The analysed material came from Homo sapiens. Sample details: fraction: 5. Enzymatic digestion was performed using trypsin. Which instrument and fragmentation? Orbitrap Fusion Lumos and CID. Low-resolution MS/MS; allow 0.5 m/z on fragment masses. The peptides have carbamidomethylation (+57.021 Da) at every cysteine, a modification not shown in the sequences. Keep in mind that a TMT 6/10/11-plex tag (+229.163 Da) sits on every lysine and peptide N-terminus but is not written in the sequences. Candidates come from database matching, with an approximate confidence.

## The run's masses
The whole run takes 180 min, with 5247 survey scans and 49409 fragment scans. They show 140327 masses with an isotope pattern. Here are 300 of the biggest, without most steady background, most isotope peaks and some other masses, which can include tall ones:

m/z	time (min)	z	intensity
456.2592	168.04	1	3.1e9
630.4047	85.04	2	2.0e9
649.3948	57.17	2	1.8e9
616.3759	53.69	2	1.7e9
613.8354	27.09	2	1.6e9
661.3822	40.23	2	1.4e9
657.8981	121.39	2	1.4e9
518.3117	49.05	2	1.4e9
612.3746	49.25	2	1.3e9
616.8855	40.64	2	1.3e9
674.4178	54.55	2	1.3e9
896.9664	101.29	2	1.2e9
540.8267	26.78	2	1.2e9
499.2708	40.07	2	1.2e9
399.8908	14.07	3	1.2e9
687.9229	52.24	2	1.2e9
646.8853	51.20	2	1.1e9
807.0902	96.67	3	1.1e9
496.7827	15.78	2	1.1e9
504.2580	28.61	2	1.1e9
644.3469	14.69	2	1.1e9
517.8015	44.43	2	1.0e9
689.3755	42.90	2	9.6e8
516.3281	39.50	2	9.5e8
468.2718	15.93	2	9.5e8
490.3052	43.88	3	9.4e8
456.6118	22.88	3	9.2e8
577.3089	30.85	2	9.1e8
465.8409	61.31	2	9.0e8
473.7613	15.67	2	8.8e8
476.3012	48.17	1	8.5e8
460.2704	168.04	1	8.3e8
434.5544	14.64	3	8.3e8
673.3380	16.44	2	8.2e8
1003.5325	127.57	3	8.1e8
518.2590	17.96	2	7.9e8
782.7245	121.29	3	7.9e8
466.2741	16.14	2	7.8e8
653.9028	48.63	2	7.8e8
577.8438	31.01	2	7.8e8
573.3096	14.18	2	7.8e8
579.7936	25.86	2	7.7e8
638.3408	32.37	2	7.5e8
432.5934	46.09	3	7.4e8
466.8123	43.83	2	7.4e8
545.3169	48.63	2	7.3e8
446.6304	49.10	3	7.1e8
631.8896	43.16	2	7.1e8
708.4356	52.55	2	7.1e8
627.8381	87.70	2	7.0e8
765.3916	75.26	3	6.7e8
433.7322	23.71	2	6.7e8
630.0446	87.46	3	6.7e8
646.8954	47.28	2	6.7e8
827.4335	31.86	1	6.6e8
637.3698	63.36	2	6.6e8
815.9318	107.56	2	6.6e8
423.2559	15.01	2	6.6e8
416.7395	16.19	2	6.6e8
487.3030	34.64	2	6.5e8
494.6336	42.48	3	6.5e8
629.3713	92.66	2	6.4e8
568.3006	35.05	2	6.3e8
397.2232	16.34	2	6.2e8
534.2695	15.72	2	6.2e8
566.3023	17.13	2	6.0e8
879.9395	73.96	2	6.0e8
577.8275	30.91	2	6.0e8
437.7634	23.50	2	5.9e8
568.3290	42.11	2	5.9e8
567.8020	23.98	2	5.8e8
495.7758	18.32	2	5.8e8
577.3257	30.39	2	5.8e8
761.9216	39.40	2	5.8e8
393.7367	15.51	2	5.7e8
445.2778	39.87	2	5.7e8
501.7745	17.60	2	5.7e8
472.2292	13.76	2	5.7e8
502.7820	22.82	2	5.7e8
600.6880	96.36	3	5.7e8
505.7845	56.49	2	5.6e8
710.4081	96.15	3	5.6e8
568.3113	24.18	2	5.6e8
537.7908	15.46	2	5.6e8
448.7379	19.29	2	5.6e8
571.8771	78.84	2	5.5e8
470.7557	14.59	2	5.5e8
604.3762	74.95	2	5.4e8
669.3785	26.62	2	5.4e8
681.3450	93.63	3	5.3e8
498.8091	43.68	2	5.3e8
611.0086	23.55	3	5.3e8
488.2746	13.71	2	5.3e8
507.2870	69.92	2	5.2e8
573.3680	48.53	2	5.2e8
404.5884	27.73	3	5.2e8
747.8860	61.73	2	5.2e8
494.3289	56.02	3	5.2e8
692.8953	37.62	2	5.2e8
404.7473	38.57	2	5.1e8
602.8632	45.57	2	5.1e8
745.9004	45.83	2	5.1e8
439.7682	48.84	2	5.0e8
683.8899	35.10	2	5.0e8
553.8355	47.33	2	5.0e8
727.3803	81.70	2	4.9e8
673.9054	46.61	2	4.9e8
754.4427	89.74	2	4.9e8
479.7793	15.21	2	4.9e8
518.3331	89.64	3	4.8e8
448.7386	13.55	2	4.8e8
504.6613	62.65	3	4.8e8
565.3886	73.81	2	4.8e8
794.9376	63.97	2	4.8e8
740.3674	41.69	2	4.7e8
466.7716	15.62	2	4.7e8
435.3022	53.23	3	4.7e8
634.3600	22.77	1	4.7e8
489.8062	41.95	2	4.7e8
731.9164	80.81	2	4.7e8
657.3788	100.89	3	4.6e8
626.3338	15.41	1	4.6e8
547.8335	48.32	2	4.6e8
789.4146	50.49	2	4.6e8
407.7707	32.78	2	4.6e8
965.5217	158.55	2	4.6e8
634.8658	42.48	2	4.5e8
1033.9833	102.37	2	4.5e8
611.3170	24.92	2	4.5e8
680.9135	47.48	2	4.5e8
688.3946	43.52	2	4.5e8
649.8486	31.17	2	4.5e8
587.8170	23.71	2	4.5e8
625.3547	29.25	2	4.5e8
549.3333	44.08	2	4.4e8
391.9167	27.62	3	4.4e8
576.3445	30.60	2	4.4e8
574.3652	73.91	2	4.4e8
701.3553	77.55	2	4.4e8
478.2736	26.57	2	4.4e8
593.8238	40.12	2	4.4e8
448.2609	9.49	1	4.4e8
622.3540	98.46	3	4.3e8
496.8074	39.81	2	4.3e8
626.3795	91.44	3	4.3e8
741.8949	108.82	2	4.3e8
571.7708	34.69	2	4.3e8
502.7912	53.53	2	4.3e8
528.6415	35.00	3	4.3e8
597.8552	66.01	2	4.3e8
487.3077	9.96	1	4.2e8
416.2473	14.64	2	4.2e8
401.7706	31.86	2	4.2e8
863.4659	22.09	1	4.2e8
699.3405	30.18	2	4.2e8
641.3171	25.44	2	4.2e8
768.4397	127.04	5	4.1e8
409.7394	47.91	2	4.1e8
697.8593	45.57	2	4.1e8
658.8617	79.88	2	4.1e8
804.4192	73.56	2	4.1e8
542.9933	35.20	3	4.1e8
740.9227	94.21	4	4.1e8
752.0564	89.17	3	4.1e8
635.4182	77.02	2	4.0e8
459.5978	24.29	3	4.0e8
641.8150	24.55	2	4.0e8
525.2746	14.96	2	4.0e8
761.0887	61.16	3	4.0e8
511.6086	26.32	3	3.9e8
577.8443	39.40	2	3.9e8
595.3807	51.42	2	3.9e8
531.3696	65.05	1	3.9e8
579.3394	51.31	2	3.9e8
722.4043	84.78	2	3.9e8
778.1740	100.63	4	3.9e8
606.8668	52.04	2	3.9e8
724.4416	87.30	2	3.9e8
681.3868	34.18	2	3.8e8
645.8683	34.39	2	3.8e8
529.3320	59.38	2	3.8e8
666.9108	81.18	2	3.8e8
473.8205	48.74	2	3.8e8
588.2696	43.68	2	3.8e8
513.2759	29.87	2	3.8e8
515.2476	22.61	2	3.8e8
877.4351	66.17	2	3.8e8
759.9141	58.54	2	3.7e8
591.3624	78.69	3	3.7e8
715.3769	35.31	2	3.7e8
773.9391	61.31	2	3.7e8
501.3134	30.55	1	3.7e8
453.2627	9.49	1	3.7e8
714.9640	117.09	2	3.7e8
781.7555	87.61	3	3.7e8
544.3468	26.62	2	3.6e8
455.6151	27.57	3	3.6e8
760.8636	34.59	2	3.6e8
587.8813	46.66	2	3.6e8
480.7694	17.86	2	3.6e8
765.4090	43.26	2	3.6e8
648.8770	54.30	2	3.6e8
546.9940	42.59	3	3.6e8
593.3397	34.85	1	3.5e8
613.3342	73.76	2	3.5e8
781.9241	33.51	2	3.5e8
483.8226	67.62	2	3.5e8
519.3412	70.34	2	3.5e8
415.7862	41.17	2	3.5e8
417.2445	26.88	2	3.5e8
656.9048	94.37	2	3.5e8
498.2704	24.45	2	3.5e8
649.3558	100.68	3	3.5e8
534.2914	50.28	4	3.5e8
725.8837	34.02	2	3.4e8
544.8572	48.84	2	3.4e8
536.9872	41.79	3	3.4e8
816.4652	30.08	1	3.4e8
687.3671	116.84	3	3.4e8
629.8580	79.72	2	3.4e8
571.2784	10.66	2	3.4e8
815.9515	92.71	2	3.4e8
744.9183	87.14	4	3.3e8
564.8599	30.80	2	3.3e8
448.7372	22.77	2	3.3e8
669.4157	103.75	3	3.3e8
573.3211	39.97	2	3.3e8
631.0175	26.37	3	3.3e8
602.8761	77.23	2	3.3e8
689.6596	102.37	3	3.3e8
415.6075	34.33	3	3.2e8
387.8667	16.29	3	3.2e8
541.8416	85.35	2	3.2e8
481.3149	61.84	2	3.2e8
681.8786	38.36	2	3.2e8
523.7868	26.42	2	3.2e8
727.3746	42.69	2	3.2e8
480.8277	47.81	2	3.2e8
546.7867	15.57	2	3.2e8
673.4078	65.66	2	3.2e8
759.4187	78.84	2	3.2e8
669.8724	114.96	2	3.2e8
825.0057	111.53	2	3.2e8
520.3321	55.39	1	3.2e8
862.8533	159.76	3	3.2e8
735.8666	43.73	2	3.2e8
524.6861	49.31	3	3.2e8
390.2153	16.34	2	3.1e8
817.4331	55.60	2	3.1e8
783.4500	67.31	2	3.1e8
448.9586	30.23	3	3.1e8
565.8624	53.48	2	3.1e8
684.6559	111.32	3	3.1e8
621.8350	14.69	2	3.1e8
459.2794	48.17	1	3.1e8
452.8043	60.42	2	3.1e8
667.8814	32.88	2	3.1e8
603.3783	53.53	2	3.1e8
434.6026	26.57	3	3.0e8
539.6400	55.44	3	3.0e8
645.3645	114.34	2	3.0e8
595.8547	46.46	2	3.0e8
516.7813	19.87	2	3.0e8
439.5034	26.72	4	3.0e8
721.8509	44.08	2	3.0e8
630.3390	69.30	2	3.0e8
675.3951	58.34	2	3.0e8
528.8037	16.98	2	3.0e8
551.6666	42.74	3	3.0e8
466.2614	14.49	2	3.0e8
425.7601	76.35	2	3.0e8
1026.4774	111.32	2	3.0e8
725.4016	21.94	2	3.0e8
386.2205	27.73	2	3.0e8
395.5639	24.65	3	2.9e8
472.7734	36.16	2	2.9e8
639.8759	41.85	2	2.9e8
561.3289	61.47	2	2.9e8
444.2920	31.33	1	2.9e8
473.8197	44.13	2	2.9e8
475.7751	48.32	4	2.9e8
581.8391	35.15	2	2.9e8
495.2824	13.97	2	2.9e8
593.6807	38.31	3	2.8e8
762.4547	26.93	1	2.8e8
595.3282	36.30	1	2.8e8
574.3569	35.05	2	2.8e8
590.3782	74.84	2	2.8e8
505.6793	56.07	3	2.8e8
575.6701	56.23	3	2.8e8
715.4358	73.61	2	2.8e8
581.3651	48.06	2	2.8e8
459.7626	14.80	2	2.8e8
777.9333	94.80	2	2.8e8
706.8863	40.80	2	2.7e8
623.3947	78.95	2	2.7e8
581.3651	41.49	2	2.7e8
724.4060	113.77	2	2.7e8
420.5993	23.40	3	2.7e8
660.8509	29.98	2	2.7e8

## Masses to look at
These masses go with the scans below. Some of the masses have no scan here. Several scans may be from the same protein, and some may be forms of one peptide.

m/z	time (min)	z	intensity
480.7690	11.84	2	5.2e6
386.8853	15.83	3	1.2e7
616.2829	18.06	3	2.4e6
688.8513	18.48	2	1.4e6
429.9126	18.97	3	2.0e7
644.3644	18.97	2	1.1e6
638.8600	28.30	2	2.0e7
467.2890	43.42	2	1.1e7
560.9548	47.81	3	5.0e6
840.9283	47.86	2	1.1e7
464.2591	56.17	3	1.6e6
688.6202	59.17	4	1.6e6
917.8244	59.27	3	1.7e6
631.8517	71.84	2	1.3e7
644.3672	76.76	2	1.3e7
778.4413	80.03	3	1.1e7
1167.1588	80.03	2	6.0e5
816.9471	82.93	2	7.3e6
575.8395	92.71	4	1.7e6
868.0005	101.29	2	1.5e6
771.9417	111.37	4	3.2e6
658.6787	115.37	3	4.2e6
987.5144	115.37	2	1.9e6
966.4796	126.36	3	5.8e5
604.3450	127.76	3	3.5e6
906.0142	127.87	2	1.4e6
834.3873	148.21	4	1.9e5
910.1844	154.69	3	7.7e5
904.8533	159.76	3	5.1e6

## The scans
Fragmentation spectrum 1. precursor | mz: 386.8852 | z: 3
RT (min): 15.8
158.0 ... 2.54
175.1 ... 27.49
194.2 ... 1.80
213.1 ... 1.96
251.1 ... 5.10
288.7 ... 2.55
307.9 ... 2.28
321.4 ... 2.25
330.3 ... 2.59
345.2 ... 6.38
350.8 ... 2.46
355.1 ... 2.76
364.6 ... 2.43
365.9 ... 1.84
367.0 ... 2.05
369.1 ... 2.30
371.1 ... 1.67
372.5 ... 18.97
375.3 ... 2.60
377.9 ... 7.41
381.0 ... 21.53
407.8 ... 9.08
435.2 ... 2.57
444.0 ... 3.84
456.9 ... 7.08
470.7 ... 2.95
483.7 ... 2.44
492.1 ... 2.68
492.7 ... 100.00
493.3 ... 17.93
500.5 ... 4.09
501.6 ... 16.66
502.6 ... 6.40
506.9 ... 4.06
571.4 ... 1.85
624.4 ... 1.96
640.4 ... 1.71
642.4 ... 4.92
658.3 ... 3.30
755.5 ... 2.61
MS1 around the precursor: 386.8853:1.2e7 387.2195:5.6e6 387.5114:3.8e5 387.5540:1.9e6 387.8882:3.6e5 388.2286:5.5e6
Leading candidate: DRGTLPDR
Est. probability: 99%
Interpreted peaks:
ion	m/z
b7++	492.7
y1	175.1
precursor-H2O+++	381.0
b2	501.6
y7++	407.8
b2 M+1	502.6
b1	345.2
y4	500.5
y6	658.3
y3-H2O	369.1

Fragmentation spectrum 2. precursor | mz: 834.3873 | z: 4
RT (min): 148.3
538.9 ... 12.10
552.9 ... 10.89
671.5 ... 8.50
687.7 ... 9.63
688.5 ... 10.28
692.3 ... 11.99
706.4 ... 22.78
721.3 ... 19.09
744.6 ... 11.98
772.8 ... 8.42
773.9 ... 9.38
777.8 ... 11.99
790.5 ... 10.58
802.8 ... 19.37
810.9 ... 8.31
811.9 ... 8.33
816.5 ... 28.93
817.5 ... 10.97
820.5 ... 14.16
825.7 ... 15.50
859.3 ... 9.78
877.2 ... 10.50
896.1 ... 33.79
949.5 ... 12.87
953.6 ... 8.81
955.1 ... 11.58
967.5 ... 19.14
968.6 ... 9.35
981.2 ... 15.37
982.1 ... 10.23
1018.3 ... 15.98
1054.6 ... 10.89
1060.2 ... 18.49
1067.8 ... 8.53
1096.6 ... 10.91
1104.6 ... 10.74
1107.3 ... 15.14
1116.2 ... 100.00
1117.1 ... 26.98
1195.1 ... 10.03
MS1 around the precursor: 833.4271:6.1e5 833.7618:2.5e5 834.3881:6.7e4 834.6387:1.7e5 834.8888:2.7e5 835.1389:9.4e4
Leading candidate: none found

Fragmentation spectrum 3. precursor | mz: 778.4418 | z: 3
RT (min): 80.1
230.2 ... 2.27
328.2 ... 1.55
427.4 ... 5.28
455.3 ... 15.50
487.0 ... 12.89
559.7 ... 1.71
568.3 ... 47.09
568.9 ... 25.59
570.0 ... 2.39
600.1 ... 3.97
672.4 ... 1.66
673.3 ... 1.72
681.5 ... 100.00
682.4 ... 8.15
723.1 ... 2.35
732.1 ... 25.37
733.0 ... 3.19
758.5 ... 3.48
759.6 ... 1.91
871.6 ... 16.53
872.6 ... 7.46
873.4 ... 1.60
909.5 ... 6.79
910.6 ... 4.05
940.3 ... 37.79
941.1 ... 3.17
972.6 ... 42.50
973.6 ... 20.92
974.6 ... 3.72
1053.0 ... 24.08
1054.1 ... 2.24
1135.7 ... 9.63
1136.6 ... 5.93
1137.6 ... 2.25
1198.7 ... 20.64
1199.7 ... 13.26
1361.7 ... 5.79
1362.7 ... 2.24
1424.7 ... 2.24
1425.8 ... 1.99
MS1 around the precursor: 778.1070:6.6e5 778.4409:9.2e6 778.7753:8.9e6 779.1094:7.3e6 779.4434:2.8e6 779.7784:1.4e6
Leading candidate: LVNTTITPEPEPKPQPN
Est. probability: 90%
Interpreted peaks:
ion	m/z
y10++	681.5
y8++	568.3
b7	972.6
b13++	940.3
y11++	732.1
b15++	1053.0
b7 M+1	973.6
b9	1198.7
b6	871.6
y4	455.3
b9 M+1	1199.7
b7++	487.0
y8	1135.7
b6 M+1	872.6
y6	909.5
y8 M+1	1136.6
y10	1361.7
y6 M+1	910.6
b9++	600.1
b5	758.5
y11-H2O++	723.1
y2	230.2
b11	1424.7
y10 M+1	1362.7
b11 M+1	1425.8
b5 M+1	759.6

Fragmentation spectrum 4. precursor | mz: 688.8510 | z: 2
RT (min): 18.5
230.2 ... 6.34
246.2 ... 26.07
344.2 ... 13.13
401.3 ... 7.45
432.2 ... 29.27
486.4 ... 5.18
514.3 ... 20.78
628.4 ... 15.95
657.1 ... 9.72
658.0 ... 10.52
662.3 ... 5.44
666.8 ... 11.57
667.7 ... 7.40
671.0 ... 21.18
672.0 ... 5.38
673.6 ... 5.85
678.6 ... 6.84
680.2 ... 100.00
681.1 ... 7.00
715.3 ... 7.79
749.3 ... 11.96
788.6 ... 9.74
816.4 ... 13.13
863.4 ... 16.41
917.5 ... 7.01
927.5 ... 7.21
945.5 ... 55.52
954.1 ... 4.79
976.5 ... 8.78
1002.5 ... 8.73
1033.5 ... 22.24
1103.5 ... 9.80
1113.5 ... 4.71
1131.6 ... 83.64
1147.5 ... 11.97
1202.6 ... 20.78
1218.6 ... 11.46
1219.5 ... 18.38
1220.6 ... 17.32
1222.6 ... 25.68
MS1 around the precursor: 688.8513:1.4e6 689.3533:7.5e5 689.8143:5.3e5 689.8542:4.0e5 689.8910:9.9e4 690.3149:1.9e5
Leading candidate: NGLNSTEGEAR
Est. probability: 99%
Interpreted peaks:
ion	m/z
precursor-H2O++	680.2
b9	1131.6
b7	945.5
y4	432.2
y2	246.2
y10	1033.5
b3	514.3
b10	1202.6
y8	863.4
b4	628.4
b1	344.2
b6	816.4
y7	749.3
a9	1103.5
y9	976.5
b8	1002.5
b5	715.3
b2	401.3
b7-H2O	927.5
a7	917.5
y6	662.3
a3	486.4
b9-H2O	1113.5

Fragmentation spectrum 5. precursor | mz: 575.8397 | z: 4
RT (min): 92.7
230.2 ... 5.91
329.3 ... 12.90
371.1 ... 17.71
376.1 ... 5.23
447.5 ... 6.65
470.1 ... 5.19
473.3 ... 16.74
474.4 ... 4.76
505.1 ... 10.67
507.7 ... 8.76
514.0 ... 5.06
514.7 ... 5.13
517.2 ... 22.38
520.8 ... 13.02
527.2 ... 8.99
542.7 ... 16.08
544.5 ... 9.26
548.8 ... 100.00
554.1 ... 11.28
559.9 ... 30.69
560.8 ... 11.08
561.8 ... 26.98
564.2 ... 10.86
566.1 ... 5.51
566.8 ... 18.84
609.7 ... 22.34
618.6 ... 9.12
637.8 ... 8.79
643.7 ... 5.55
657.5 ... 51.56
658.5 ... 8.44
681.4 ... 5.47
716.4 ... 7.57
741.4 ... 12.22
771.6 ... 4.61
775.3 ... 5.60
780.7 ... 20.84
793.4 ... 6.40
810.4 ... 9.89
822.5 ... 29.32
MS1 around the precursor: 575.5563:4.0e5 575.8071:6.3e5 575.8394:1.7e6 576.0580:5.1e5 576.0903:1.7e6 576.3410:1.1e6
Leading candidate: HCVDPTSFLKPIAK
Est. probability: 99%
Interpreted peaks:
ion	m/z
b10+++	548.8
y4	657.5
b10++	822.5
y10++	780.7
b4++	371.1
y10+++	520.8
y4++	329.3
b4	741.4
a5	810.4
b2	527.2
y7++	637.8
y4 M+1	658.5
y2	447.5
b9++	643.7
y8++	681.4
y1	376.1
b7++	514.0
y10-H2O++	771.6

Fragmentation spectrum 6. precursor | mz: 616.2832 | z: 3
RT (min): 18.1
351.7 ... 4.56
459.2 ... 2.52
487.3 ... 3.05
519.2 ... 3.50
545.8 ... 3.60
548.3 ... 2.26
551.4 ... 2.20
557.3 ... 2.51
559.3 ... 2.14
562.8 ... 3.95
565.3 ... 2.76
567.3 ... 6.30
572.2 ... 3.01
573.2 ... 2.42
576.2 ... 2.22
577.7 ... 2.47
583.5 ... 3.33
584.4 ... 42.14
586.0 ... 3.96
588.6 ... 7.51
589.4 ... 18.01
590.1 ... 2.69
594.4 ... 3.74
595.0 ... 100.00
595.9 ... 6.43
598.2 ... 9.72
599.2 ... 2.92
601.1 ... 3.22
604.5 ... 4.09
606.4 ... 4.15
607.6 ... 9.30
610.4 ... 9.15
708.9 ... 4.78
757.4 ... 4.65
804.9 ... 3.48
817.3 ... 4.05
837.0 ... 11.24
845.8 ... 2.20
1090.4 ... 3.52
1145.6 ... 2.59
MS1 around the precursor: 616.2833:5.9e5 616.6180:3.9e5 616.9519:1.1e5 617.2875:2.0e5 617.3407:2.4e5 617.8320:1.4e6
Leading candidate: SGSQPACLDHM(+15.99)QDR
Est. probability: 90%
Interpreted peaks:
ion	m/z
b4	589.4
b13++	837.0
precursor-H2O+++	610.4
b6	757.4
y5++	351.7
y6	817.3
y8++	545.8
y8	1090.4
y4	565.3
b9	1145.6
b7++	459.2
y4-NH3	548.3

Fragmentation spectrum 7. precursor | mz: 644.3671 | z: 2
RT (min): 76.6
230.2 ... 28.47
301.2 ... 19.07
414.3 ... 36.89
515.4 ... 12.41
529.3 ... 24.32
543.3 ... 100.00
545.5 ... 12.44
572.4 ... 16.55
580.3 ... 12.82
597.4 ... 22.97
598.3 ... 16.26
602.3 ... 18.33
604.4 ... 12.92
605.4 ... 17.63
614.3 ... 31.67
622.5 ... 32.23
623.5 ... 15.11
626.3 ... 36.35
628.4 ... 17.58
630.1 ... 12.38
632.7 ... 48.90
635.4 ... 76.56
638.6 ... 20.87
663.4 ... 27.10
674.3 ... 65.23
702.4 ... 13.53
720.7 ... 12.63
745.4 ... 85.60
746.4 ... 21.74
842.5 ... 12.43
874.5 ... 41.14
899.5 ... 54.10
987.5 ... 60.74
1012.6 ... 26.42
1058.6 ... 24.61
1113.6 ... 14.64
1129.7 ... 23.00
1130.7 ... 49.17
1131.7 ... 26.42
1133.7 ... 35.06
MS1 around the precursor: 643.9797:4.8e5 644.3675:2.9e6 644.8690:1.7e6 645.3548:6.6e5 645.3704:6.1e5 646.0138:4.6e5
Leading candidate: ALEMPQITR
Est. probability: 99%
Interpreted peaks:
ion	m/z
b3	543.3
y6	745.4
precursor-H2O++	635.4
b4	674.3
y8	987.5
b6	899.5
y7	874.5
b2	414.3
y5	614.3
b7	1012.6
y5-NH3	597.4
y6 M+1	746.4
b1	301.2
b8	1113.6
a3	515.4

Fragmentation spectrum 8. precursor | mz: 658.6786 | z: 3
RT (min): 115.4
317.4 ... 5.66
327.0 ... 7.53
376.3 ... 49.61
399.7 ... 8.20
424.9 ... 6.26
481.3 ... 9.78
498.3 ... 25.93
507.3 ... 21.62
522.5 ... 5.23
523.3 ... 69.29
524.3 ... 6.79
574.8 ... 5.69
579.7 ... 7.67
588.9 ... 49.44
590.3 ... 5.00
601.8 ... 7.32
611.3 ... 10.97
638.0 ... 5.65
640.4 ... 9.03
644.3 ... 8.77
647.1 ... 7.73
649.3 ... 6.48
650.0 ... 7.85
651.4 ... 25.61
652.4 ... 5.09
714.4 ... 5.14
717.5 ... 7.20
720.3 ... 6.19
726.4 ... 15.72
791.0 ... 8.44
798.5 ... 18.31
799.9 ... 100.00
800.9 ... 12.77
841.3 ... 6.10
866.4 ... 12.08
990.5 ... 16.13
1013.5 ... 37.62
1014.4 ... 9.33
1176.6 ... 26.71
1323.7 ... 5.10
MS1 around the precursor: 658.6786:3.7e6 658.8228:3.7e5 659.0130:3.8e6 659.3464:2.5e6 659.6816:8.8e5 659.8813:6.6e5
Leading candidate: AM(+15.99)YPGTFYFQFK
Est. probability: 99%
Interpreted peaks:
ion	m/z
b11++	799.9
y2	523.3
y1	376.3
b8++	588.9
b7	1013.5
b8	1176.6
b7-H2O++	498.3
y3	651.4
b7++	507.3
y4	798.5
b10++	726.4
b6	866.4
b3	611.3
y5++	481.3
b7 M+1	1014.4
b11-H2O++	791.0
y4++	399.7
b8-H2O++	579.7
b10-H2O++	717.5
y2 M+1	524.3
b6-H2O++	424.9
b9	1323.7
y3 M+1	652.4

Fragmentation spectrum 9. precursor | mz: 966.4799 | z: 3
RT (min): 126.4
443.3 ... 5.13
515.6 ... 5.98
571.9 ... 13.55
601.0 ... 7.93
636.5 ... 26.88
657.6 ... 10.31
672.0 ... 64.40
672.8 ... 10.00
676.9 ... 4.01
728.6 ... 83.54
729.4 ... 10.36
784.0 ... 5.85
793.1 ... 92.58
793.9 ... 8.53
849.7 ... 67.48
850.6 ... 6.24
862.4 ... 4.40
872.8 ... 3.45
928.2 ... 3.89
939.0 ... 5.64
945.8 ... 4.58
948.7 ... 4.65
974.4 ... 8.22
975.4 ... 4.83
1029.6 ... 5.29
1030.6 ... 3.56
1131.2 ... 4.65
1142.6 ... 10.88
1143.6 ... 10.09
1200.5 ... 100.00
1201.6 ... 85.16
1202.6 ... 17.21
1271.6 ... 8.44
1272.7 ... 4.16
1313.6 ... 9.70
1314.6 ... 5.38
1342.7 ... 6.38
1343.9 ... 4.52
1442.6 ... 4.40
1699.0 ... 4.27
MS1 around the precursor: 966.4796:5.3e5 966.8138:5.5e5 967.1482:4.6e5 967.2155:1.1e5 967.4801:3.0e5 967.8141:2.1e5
Leading candidate: IENEENAIEAIELPEPEAMELER
Est. probability: 90%
Interpreted peaks:
ion	m/z
y10	1200.5
b12++	793.1
y10 M+1	1201.6
b11++	728.6
b13++	849.7
b10++	672.0
b9++	636.5
b8++	571.9
b8	1142.6
y11++	657.6
y11	1313.6
b9	1271.6
y8	974.4
y10++	601.0
b10	1342.7
b12-H2O++	784.0
b7	1029.6
y8 M+1	975.4
y12	1442.6
b9 M+1	1272.7
b7 M+1	1030.6

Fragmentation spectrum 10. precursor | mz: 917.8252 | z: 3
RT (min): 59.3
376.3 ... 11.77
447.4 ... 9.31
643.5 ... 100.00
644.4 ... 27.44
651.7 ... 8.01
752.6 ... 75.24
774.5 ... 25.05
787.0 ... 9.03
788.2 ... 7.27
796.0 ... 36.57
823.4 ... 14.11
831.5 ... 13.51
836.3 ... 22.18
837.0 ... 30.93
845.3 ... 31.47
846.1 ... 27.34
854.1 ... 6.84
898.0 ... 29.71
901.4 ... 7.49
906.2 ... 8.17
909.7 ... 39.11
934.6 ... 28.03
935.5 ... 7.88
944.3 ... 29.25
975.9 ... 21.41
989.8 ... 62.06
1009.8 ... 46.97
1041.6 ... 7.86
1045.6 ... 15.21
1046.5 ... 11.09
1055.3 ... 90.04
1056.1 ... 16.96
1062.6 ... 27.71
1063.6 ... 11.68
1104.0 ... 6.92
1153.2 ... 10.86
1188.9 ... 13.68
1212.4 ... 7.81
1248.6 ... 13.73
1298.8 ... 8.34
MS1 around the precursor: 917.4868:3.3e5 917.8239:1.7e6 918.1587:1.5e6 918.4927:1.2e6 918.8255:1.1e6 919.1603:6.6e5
Leading candidate: VKTEQQESDSVQCMPVAK
Est. probability: 99%
Interpreted peaks:
ion	m/z
y4	643.5
b14++	1055.3
b9++	752.6
b13++	989.8
b12++	909.7
b10++	796.0
b11++	845.3
y6	934.6
y7	1062.6
y4 M+1	644.4
y5	774.5
y7-NH3	1045.6
y9	1248.6
b17++	1188.9
y1	376.3
y7 M+1	1063.6
y7-NH3 M+1	1046.5
b16++	1153.2
y2	447.4
b10-H2O++	787.0
b7++	651.7
y6 M+1	935.5
y17++	1212.4
b15++	1104.0

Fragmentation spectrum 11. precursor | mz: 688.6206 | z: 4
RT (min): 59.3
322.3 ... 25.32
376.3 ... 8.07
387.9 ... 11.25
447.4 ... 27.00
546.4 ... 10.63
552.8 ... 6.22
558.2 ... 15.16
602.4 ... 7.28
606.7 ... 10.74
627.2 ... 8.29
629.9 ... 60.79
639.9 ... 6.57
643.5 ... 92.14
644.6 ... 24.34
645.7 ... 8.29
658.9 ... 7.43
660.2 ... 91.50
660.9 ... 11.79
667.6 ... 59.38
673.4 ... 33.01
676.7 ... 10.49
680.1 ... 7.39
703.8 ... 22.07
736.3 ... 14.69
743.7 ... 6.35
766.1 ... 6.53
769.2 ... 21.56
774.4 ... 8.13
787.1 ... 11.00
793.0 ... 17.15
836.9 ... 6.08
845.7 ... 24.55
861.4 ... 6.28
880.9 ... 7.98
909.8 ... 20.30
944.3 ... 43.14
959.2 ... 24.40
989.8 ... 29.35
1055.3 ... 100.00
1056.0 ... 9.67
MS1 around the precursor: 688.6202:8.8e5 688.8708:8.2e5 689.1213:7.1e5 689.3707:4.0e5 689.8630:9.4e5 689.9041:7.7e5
The same neutral mass as scan 10, at another charge and at about the same time. The peaks in common include scan 10's b13++, b14++, y1, y2, y4 and y5.
Leading candidate: VKTEQQESDSVQCMPVAK
Est. probability: 90%
Interpreted peaks:
ion	m/z
b14++	1055.3
y4	643.5
y10-H2O++	673.4
b13++	989.8
y2	447.4
y4++	322.3
b11++ or y13-H2O++	845.7
y4 M+1	644.6
y5++	387.9
b10-H2O++	787.1
y3	546.4
y5	774.4
y1	376.3
b9-H2O++	743.7

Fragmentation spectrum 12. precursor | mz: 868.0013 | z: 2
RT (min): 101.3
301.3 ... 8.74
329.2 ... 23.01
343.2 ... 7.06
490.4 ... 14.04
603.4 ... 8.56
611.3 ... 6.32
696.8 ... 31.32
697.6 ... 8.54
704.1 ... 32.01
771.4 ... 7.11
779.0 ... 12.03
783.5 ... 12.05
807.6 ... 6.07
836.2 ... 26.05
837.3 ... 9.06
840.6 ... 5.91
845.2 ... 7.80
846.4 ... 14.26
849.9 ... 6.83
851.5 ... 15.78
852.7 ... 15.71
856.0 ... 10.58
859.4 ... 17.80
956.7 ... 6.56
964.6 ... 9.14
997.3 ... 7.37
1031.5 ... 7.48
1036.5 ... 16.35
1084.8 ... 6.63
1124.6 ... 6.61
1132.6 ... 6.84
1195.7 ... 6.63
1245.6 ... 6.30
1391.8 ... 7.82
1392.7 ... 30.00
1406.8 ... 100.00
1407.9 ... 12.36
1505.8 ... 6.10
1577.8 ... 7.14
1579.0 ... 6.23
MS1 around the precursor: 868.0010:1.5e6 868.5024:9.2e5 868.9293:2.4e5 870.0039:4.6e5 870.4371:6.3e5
Leading candidate: VPNACLFTINK
Est. probability: 99%
Interpreted peaks:
ion	m/z
y10	1406.8
y10++	704.1
b1	329.2
y5	851.5
y2	490.4
y10 M+1	1407.9
y6	964.6
a1	301.3
y3	603.4
b7	1031.5
b5	771.4
b8	1132.6
y8	1195.7
y7	1124.6
b4	611.3
b9	1245.6

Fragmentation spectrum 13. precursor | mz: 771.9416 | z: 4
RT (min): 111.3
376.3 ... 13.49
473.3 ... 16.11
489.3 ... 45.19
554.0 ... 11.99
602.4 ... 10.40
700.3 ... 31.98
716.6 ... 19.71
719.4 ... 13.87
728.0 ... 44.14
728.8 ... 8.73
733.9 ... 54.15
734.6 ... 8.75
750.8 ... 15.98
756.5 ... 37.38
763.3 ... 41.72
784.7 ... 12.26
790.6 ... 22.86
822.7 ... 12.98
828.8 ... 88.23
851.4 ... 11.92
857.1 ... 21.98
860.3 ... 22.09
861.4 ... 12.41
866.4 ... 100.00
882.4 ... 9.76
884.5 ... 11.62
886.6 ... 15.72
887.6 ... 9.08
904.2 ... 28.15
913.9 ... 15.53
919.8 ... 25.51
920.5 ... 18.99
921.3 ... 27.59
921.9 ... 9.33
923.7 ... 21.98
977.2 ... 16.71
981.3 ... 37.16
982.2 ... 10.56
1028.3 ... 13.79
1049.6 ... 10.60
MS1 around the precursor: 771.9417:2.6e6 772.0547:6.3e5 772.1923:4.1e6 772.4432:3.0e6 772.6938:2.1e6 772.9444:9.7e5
Leading candidate: VPNACLFTINKEDHTLGNIIK
Est. probability: 99%
Interpreted peaks:
ion	m/z
b19+++ or b6-H2O	866.4
b18+++	828.8
b15+++	733.9
y2	489.3
b13++	981.3
b14+++	700.3
b20+++	904.2
y20+++	919.8
b17+++	790.6
b12++	923.7
y4	716.6
y12++	920.5
y13++	977.2
y6	886.6
y1	376.3
b6	884.5
b14++	1049.6
y3	602.4
y6 M+1	887.6
y15+++	734.6

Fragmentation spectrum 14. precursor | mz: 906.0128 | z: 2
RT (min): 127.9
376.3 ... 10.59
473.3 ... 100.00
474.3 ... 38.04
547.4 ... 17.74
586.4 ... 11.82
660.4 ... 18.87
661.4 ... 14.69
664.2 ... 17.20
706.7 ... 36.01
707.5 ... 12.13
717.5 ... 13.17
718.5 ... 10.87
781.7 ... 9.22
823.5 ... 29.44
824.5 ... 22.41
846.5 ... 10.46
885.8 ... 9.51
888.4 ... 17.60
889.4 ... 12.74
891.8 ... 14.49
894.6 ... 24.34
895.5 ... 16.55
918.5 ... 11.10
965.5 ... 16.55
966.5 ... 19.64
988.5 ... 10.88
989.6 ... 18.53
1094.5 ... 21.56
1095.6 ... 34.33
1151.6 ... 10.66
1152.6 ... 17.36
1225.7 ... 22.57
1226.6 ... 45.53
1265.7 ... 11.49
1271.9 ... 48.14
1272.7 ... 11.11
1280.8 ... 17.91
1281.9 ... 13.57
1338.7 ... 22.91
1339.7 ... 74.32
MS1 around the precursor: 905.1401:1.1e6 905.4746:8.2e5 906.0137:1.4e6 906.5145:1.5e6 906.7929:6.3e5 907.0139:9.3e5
Leading candidate: SVMLYAAEMIPK
Est. probability: 99%
Interpreted peaks:
ion	m/z
y2	473.3
y2 M+1	474.3
b5	823.5
b6	894.6
b10	1338.7
b9	1225.7
b8	1094.5
b4	660.4
b3	547.4
b6 M+1	895.5
b7	965.5
y4	717.5
y3	586.4
y7	988.5
y8	1151.6
y1	376.3
y5	846.5

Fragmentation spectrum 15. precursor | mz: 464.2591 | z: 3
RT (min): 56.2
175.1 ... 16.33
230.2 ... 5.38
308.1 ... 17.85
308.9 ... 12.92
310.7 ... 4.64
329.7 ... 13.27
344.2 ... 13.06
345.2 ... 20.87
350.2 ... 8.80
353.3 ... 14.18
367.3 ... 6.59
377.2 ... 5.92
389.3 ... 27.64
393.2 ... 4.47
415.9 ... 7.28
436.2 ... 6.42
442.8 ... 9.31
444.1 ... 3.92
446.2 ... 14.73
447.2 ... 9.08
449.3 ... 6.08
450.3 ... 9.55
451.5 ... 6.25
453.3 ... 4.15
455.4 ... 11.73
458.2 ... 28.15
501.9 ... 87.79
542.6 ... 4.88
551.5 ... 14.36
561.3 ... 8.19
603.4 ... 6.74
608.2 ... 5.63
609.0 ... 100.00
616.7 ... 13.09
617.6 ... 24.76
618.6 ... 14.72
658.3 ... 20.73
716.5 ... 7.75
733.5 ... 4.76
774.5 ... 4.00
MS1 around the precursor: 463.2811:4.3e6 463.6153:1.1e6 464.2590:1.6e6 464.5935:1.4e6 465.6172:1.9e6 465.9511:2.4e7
Leading candidate: RFSLPGDVDR
Est. probability: 99%
Interpreted peaks:
ion	m/z
b9++	609.0
b7++	501.9
y3	389.3
y6	658.3
y1	175.1
b8++	551.5
y6++	329.7
y5	561.3
b4-NH3	716.5
b5++	415.9
b3-NH3	603.4
b4++	367.3
y7-H2O++	377.2
b4	733.5
b3++	310.7

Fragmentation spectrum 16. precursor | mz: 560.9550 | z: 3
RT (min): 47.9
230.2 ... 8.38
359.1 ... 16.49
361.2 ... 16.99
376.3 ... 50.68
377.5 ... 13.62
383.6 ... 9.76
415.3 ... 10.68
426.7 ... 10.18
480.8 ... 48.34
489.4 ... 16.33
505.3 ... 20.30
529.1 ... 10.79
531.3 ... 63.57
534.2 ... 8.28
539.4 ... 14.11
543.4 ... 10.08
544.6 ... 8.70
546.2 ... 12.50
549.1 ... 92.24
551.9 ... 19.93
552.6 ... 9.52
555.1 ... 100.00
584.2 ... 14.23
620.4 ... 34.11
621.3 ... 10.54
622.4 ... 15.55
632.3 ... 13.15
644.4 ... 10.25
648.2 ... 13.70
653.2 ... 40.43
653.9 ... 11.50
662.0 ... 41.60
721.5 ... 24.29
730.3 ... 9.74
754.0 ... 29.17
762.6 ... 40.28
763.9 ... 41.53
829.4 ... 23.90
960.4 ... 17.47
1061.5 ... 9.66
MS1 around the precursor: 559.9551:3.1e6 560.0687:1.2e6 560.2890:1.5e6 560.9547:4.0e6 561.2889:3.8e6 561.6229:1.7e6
Leading candidate: ELQNDMTDEK
Est. probability: 99%
Interpreted peaks:
ion	m/z
precursor-H2O+++	555.1
b7++	531.3
y1	376.3
b6++	480.8
y9++	662.0
b9++	653.2
y3	620.4
y4	721.5
b5	829.4
y2	505.3
b6	960.4
y4++	361.2
b1	359.1
b5++	415.3
y3 M+1	621.3
b9-H2O++	644.4
y5++	426.7
b7	1061.5

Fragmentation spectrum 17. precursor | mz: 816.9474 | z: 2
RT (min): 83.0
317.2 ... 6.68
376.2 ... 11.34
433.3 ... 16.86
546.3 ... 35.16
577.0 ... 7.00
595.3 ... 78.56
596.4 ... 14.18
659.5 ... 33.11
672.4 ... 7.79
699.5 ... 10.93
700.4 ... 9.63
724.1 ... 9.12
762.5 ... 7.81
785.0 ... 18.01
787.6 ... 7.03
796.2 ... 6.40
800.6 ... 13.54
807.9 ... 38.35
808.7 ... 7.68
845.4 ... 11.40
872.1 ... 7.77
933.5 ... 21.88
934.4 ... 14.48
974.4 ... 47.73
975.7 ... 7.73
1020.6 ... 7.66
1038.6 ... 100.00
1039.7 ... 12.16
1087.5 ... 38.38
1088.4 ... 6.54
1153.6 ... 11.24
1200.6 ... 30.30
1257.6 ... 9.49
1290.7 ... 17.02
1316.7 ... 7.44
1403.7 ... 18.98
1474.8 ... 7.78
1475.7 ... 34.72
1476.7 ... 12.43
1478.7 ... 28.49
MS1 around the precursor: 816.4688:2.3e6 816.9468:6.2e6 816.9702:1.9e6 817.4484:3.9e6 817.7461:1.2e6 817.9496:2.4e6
Leading candidate: SYDSYEILGK
Est. probability: 99%
Interpreted peaks:
ion	m/z
y7	1038.6
b3	595.3
b6	974.4
b7	1087.5
precursor-H2O++	807.9
y3	546.3
y4	659.5
b8	1200.6
y6-H2O	933.5
y2	433.3
y6-H2O M+1	934.4
b3 M+1	596.4
y7 M+1	1039.7
b5	845.4
y1	376.2
y8	1153.6
b9	1257.6
y7-H2O	1020.6
y9	1316.7
b1	317.2
b7 M+1	1088.4

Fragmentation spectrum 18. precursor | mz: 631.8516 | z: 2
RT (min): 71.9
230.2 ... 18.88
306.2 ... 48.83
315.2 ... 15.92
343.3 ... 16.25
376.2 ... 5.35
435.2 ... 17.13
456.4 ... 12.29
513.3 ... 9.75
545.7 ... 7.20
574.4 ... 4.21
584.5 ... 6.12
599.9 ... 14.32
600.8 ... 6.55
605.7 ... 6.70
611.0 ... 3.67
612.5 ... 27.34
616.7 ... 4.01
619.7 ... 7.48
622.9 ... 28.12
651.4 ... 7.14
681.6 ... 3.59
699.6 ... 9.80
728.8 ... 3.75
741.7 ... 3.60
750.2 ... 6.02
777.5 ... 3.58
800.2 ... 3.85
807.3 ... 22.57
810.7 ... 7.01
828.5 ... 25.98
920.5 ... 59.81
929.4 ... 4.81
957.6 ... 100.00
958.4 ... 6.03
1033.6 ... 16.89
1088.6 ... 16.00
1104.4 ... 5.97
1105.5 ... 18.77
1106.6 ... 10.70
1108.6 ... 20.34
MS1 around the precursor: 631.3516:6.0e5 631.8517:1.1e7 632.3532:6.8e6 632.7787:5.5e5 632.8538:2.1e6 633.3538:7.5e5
Leading candidate: ILGVSEEMR
Est. probability: 99%
Interpreted peaks:
ion	m/z
b7	957.6
y8	920.5
y2	306.2
precursor-H2O++	622.9
b4	612.5
b6	828.5
y7	807.3
y3	435.2
b1	343.3
b8	1088.6
a1	315.2
b2	456.4
b5	699.6
b3	513.3
y5	651.4
a4	584.5
b7 M+1	958.4
y6	750.2
b5-H2O	681.6

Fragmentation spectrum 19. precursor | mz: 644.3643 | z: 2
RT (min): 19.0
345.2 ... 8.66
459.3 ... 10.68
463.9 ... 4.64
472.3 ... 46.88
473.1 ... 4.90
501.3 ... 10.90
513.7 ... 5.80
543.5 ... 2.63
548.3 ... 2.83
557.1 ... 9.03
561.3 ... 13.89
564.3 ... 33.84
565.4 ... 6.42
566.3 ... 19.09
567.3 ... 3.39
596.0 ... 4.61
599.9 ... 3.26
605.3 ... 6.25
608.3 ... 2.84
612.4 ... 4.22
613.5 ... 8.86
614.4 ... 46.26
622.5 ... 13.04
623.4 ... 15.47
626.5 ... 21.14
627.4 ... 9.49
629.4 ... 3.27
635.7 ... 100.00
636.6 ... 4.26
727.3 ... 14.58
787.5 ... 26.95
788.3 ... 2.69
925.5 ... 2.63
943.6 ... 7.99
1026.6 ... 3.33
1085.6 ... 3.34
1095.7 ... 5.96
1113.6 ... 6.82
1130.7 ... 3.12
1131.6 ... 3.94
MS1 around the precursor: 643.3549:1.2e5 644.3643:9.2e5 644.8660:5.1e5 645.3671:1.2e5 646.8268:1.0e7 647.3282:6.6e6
Leading candidate: DRPETVVSR
Est. probability: 99%
Interpreted peaks:
ion	m/z
precursor-H2O++	635.7
y8++	472.3
y7	787.5
b4	727.3
y5	561.3
b2	501.3
b1	345.2
y8	943.6
b8	1113.6
b8-H2O	1095.7
a8	1085.6
b7	1026.6
y7 M+1	788.3
y8-H2O	925.5

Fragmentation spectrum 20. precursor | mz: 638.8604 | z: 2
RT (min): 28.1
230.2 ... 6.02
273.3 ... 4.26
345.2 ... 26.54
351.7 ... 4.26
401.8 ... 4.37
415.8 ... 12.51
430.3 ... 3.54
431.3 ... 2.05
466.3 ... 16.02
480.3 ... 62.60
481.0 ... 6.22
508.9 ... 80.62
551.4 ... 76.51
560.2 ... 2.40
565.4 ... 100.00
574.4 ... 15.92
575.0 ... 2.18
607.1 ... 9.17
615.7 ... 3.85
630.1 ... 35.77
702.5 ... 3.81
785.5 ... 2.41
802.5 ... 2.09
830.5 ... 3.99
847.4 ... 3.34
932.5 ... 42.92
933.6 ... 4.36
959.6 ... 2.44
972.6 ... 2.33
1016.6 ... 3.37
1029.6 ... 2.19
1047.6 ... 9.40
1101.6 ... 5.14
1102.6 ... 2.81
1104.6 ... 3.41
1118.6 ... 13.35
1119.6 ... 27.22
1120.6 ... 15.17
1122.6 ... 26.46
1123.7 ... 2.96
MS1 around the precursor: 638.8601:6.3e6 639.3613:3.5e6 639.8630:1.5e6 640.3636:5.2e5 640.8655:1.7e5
Leading candidate: DKQEGIE
Est. probability: 90%
Interpreted peaks:
ion	m/z
b6++	565.4
b5++	508.9
b4++	480.3
y6	932.5
precursor-H2O++	630.1
b1	345.2
a6	1101.6
y6 M+1	933.6
b3	830.5
b2	702.5
b5	1016.6
b4	959.6
a3	802.5

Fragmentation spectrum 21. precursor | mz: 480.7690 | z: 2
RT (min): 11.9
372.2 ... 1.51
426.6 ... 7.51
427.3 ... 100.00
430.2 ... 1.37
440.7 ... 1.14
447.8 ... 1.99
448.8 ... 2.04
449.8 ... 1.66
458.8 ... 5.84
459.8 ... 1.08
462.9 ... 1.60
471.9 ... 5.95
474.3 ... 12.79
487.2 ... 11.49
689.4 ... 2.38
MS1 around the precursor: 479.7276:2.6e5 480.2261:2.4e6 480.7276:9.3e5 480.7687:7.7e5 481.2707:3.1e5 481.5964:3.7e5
Leading candidate: AADTTPR
Est. probability: 99%
Interpreted peaks:
ion	m/z
y4	474.3
b3	487.2
precursor-H2O++	471.9
b5	689.4

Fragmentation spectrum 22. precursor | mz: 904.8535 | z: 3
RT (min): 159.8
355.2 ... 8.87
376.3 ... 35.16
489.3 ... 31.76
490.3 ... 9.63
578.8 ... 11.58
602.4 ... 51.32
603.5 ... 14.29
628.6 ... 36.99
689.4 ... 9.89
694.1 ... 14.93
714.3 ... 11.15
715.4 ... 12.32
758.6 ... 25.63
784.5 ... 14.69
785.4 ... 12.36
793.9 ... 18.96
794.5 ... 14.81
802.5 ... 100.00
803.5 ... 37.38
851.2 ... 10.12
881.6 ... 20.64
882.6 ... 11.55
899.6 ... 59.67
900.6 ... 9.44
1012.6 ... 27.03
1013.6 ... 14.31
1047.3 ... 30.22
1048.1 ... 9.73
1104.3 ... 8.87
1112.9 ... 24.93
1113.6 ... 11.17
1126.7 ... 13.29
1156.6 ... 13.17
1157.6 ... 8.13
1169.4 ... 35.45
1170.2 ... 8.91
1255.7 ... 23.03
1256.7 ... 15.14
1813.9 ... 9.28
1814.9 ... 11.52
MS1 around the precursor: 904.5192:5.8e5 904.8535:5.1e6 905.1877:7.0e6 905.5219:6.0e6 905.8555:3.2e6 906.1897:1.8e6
Leading candidate: LMQSLPQEVMEANLPSILLK
Est. probability: 99%
Interpreted peaks:
ion	m/z
b5	802.5
y6	899.6
y3	602.4
b5 M+1	803.5
b9++	628.6
b19++	1169.4
y1	376.3
y2	489.3
b17-H2O++ or y17-H2O++	1047.3
y16++ or y7	1012.6
b11++	758.6
b18++	1112.9
b9	1255.7
y6-H2O or b6-H2O	881.6
b12++	793.9
b9 M+1	1256.7
b10++	694.1
b5-H2O or y5-H2O	784.5
y3 M+1	603.5
y8	1126.7
b8	1156.6
y4	715.4
b8++	578.8
b14 M+1	1814.9
b13++	851.2
b4	689.4
y2 M+1	490.3
y6 M+1	900.6
b14	1813.9
b8 M+1	1157.6

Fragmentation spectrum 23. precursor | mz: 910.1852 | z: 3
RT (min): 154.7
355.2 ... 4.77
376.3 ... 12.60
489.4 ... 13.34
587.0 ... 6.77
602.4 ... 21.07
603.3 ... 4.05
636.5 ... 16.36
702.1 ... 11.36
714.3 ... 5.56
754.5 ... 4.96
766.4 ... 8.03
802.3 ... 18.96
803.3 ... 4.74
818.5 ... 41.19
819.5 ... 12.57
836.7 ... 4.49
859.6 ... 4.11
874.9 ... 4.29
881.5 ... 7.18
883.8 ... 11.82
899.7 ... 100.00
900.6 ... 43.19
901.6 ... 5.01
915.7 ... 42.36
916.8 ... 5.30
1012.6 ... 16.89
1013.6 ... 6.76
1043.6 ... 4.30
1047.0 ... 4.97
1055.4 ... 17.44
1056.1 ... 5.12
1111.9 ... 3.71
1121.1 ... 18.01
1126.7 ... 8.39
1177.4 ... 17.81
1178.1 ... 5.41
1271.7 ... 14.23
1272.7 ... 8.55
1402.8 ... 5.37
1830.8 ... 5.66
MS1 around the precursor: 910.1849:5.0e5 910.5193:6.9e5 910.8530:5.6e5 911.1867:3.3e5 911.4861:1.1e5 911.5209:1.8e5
Against scan 22, the neutral mass is about 16.00 Da heavier. Shared peaks include that scan's y1, y2, y3, y6 and y8. Moved by the same mass, divided by the ion's charge: that scan's b5 to 818.5, b8++ to 587.0, b9 to 1271.7, b9++ to 636.5, b10++ to 702.1.
Leading candidate: LM(+15.99)QSLPQEVMEANLPSILLK
Est. probability: 99%
Interpreted peaks:
ion	m/z
y6	899.7
y6 M+1	900.6
b14++	915.7
b5	818.5
y3	602.4
b12++	802.3
b18++	1121.1
b19++	1177.4
y16++ or y7	1012.6
b9++	636.5
b9	1271.7
y2	489.4
y1	376.3
b5 M+1	819.5
b10++	702.1
b9 M+1	1272.7
y8	1126.7
b11++	766.4
y6-H2O	881.5
b8++	587.0
b10	1402.8
y17++	1056.1
b7	1043.6
y3 M+1	603.3

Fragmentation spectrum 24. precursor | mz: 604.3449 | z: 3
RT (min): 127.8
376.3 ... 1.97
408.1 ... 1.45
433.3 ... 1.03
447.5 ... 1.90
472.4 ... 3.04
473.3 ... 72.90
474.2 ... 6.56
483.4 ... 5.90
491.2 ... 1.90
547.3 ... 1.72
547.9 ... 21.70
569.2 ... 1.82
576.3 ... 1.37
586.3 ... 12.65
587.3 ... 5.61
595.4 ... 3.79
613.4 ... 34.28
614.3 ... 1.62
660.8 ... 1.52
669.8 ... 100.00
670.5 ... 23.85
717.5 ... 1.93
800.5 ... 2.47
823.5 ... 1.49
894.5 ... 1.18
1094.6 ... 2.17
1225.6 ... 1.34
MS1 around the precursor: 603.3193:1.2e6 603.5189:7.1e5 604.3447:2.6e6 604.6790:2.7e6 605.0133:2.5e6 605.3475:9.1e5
The same neutral mass as scan 14, in a different charge state and at about the same time. Shared peaks include scan 14's b5, b6, b8, b9, y1, y2, y3 and y4.
Leading candidate: SVMLYAAEMIPK
Est. probability: 99%
Interpreted peaks:
ion	m/z
b10++	669.8
y2	473.3
b9++	613.4
b8++	547.9
y3	586.3
y2 M+1	474.2
b7++	483.4
y3 M+1	587.3
b8	1094.6
y1	376.3
y4	717.5
b5	823.5
b9	1225.6
b6	894.5

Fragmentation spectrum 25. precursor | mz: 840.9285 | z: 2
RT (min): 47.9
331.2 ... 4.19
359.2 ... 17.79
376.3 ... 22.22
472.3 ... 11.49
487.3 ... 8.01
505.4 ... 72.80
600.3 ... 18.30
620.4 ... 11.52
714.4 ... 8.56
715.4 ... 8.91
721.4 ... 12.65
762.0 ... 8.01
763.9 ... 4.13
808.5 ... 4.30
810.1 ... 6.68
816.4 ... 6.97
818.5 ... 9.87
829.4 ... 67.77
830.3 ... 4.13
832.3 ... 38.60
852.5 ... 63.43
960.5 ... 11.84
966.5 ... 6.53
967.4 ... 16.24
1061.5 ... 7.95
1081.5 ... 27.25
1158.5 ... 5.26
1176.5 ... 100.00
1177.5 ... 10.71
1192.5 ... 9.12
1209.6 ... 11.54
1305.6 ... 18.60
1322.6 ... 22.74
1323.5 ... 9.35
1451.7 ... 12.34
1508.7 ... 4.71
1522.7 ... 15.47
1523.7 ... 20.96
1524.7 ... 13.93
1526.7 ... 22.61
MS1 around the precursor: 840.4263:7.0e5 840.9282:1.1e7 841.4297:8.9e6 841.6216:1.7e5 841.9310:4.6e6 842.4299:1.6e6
Same neutral mass as scan 16, in a different charge state and at about the same time. Shared peaks include that scan's b1, b5, b6, b7, y1, y2, y3 and y4.
Leading candidate: ELQNDMTDEK
Est. probability: 99%
Interpreted peaks:
ion	m/z
b8	1176.5
y2	505.4
b5	829.4
y5	852.5
precursor-H2O++	832.3
y7	1081.5
y9	1322.6
y1	376.3
b9	1305.6
b3	600.3
b1	359.2
y6	967.4
y4	721.4
b6	960.5
y8	1209.6
y3	620.4
b2	472.3
b8 M+1	1177.5
y9 M+1	1323.5
y8-NH3	1192.5
b4	714.4
y2-H2O	487.3
b7	1061.5
b8-H2O	1158.5
a1	331.2
b5 M+1	830.3

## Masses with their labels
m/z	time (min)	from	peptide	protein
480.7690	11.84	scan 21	AADTTPR	POM121C (or a close relative)
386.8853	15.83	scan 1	DRGTLPDR	POM121C
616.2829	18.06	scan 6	SGSQPACLDHM(+15.99)QDR	BCAR3
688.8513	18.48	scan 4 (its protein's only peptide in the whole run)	NGLNSTEGEAR	KCTD3 (rests on one peptide)
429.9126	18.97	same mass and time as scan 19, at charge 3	DRPETVVSR	LUZP1
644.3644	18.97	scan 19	DRPETVVSR	LUZP1
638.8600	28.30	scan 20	DKQEGIE	POLR2J
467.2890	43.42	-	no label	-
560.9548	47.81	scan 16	ELQNDMTDEK	UTP20
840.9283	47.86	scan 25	ELQNDMTDEK	UTP20
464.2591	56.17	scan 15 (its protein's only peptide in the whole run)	RFSLPGDVDR	PDSS1 (rests on one peptide)
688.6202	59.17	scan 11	VKTEQQESDSVQCMPVAK	NACC1
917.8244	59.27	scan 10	VKTEQQESDSVQCMPVAK	NACC1
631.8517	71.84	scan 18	ILGVSEEMR	BCAR3
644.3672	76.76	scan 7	ALEMPQITR	BCAR3
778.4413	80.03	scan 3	LVNTTITPEPEPKPQPN	LUZP1
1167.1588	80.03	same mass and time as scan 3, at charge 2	LVNTTITPEPEPKPQPN	LUZP1
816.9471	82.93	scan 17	SYDSYEILGK	UTP20
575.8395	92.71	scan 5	HCVDPTSFLKPIAK	UTP20
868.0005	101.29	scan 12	VPNACLFTINK	POLR2J (or a close relative)
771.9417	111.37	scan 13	VPNACLFTINKEDHTLGNIIK	POLR2J (or a close relative)
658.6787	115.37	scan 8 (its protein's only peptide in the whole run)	AM(+15.99)YPGTFYFQFK	APOBEC3C (rests on one peptide)
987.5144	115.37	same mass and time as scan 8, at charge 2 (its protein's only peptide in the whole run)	AM(+15.99)YPGTFYFQFK	APOBEC3C (rests on one peptide)
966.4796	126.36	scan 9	IENEENAIEAIELPEPEAMELER	UTP20
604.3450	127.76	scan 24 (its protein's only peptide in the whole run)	SVMLYAAEMIPK	SRP19 (rests on one peptide)
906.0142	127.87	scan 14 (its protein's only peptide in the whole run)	SVMLYAAEMIPK	SRP19 (rests on one peptide)
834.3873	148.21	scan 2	no label	-
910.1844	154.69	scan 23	LM(+15.99)QSLPQEVMEANLPSILLK	UTP20
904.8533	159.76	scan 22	LMQSLPQEVMEANLPSILLK	UTP20

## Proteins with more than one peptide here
- Scans 1 and 21: 2 peptides of Nuclear envelope pore membrane protein POM 121C (POM121C, A8CG34). These scans cover residues 193-200 and 458-464 of its 1229 residues. 1 of the peptides could also come from a close relative.
- Scans 3 and 19: 2 peptides of Leucine zipper protein 1 (LUZP1, Q86V48). These scans cover residues 673-689 and 868-876 of its 1076 residues.
- Scans 5, 9, 16, 17, 22, 23 and 25: 5 peptides of Small subunit processome component 20 homolog (UTP20, O75691). These scans cover residues 773-782, 1383-1396, 1698-1720, 1830-1849 and 1961-1970 of its 2785 residues.
- Scans 6, 7 and 18: 3 peptides of Breast cancer anti-estrogen resistance protein 3 (BCAR3, O75815). These scans cover residues 315-328, 566-574 and 653-661 of its 825 residues.
- Scans 12, 13 and 20: 3 peptides of DNA-directed RNA polymerase II subunit RPB11-a (POLR2J, P52435). These scans cover residues 27-47 and 111-117 of its 117 residues. 2 of the peptides could also come from a close relative.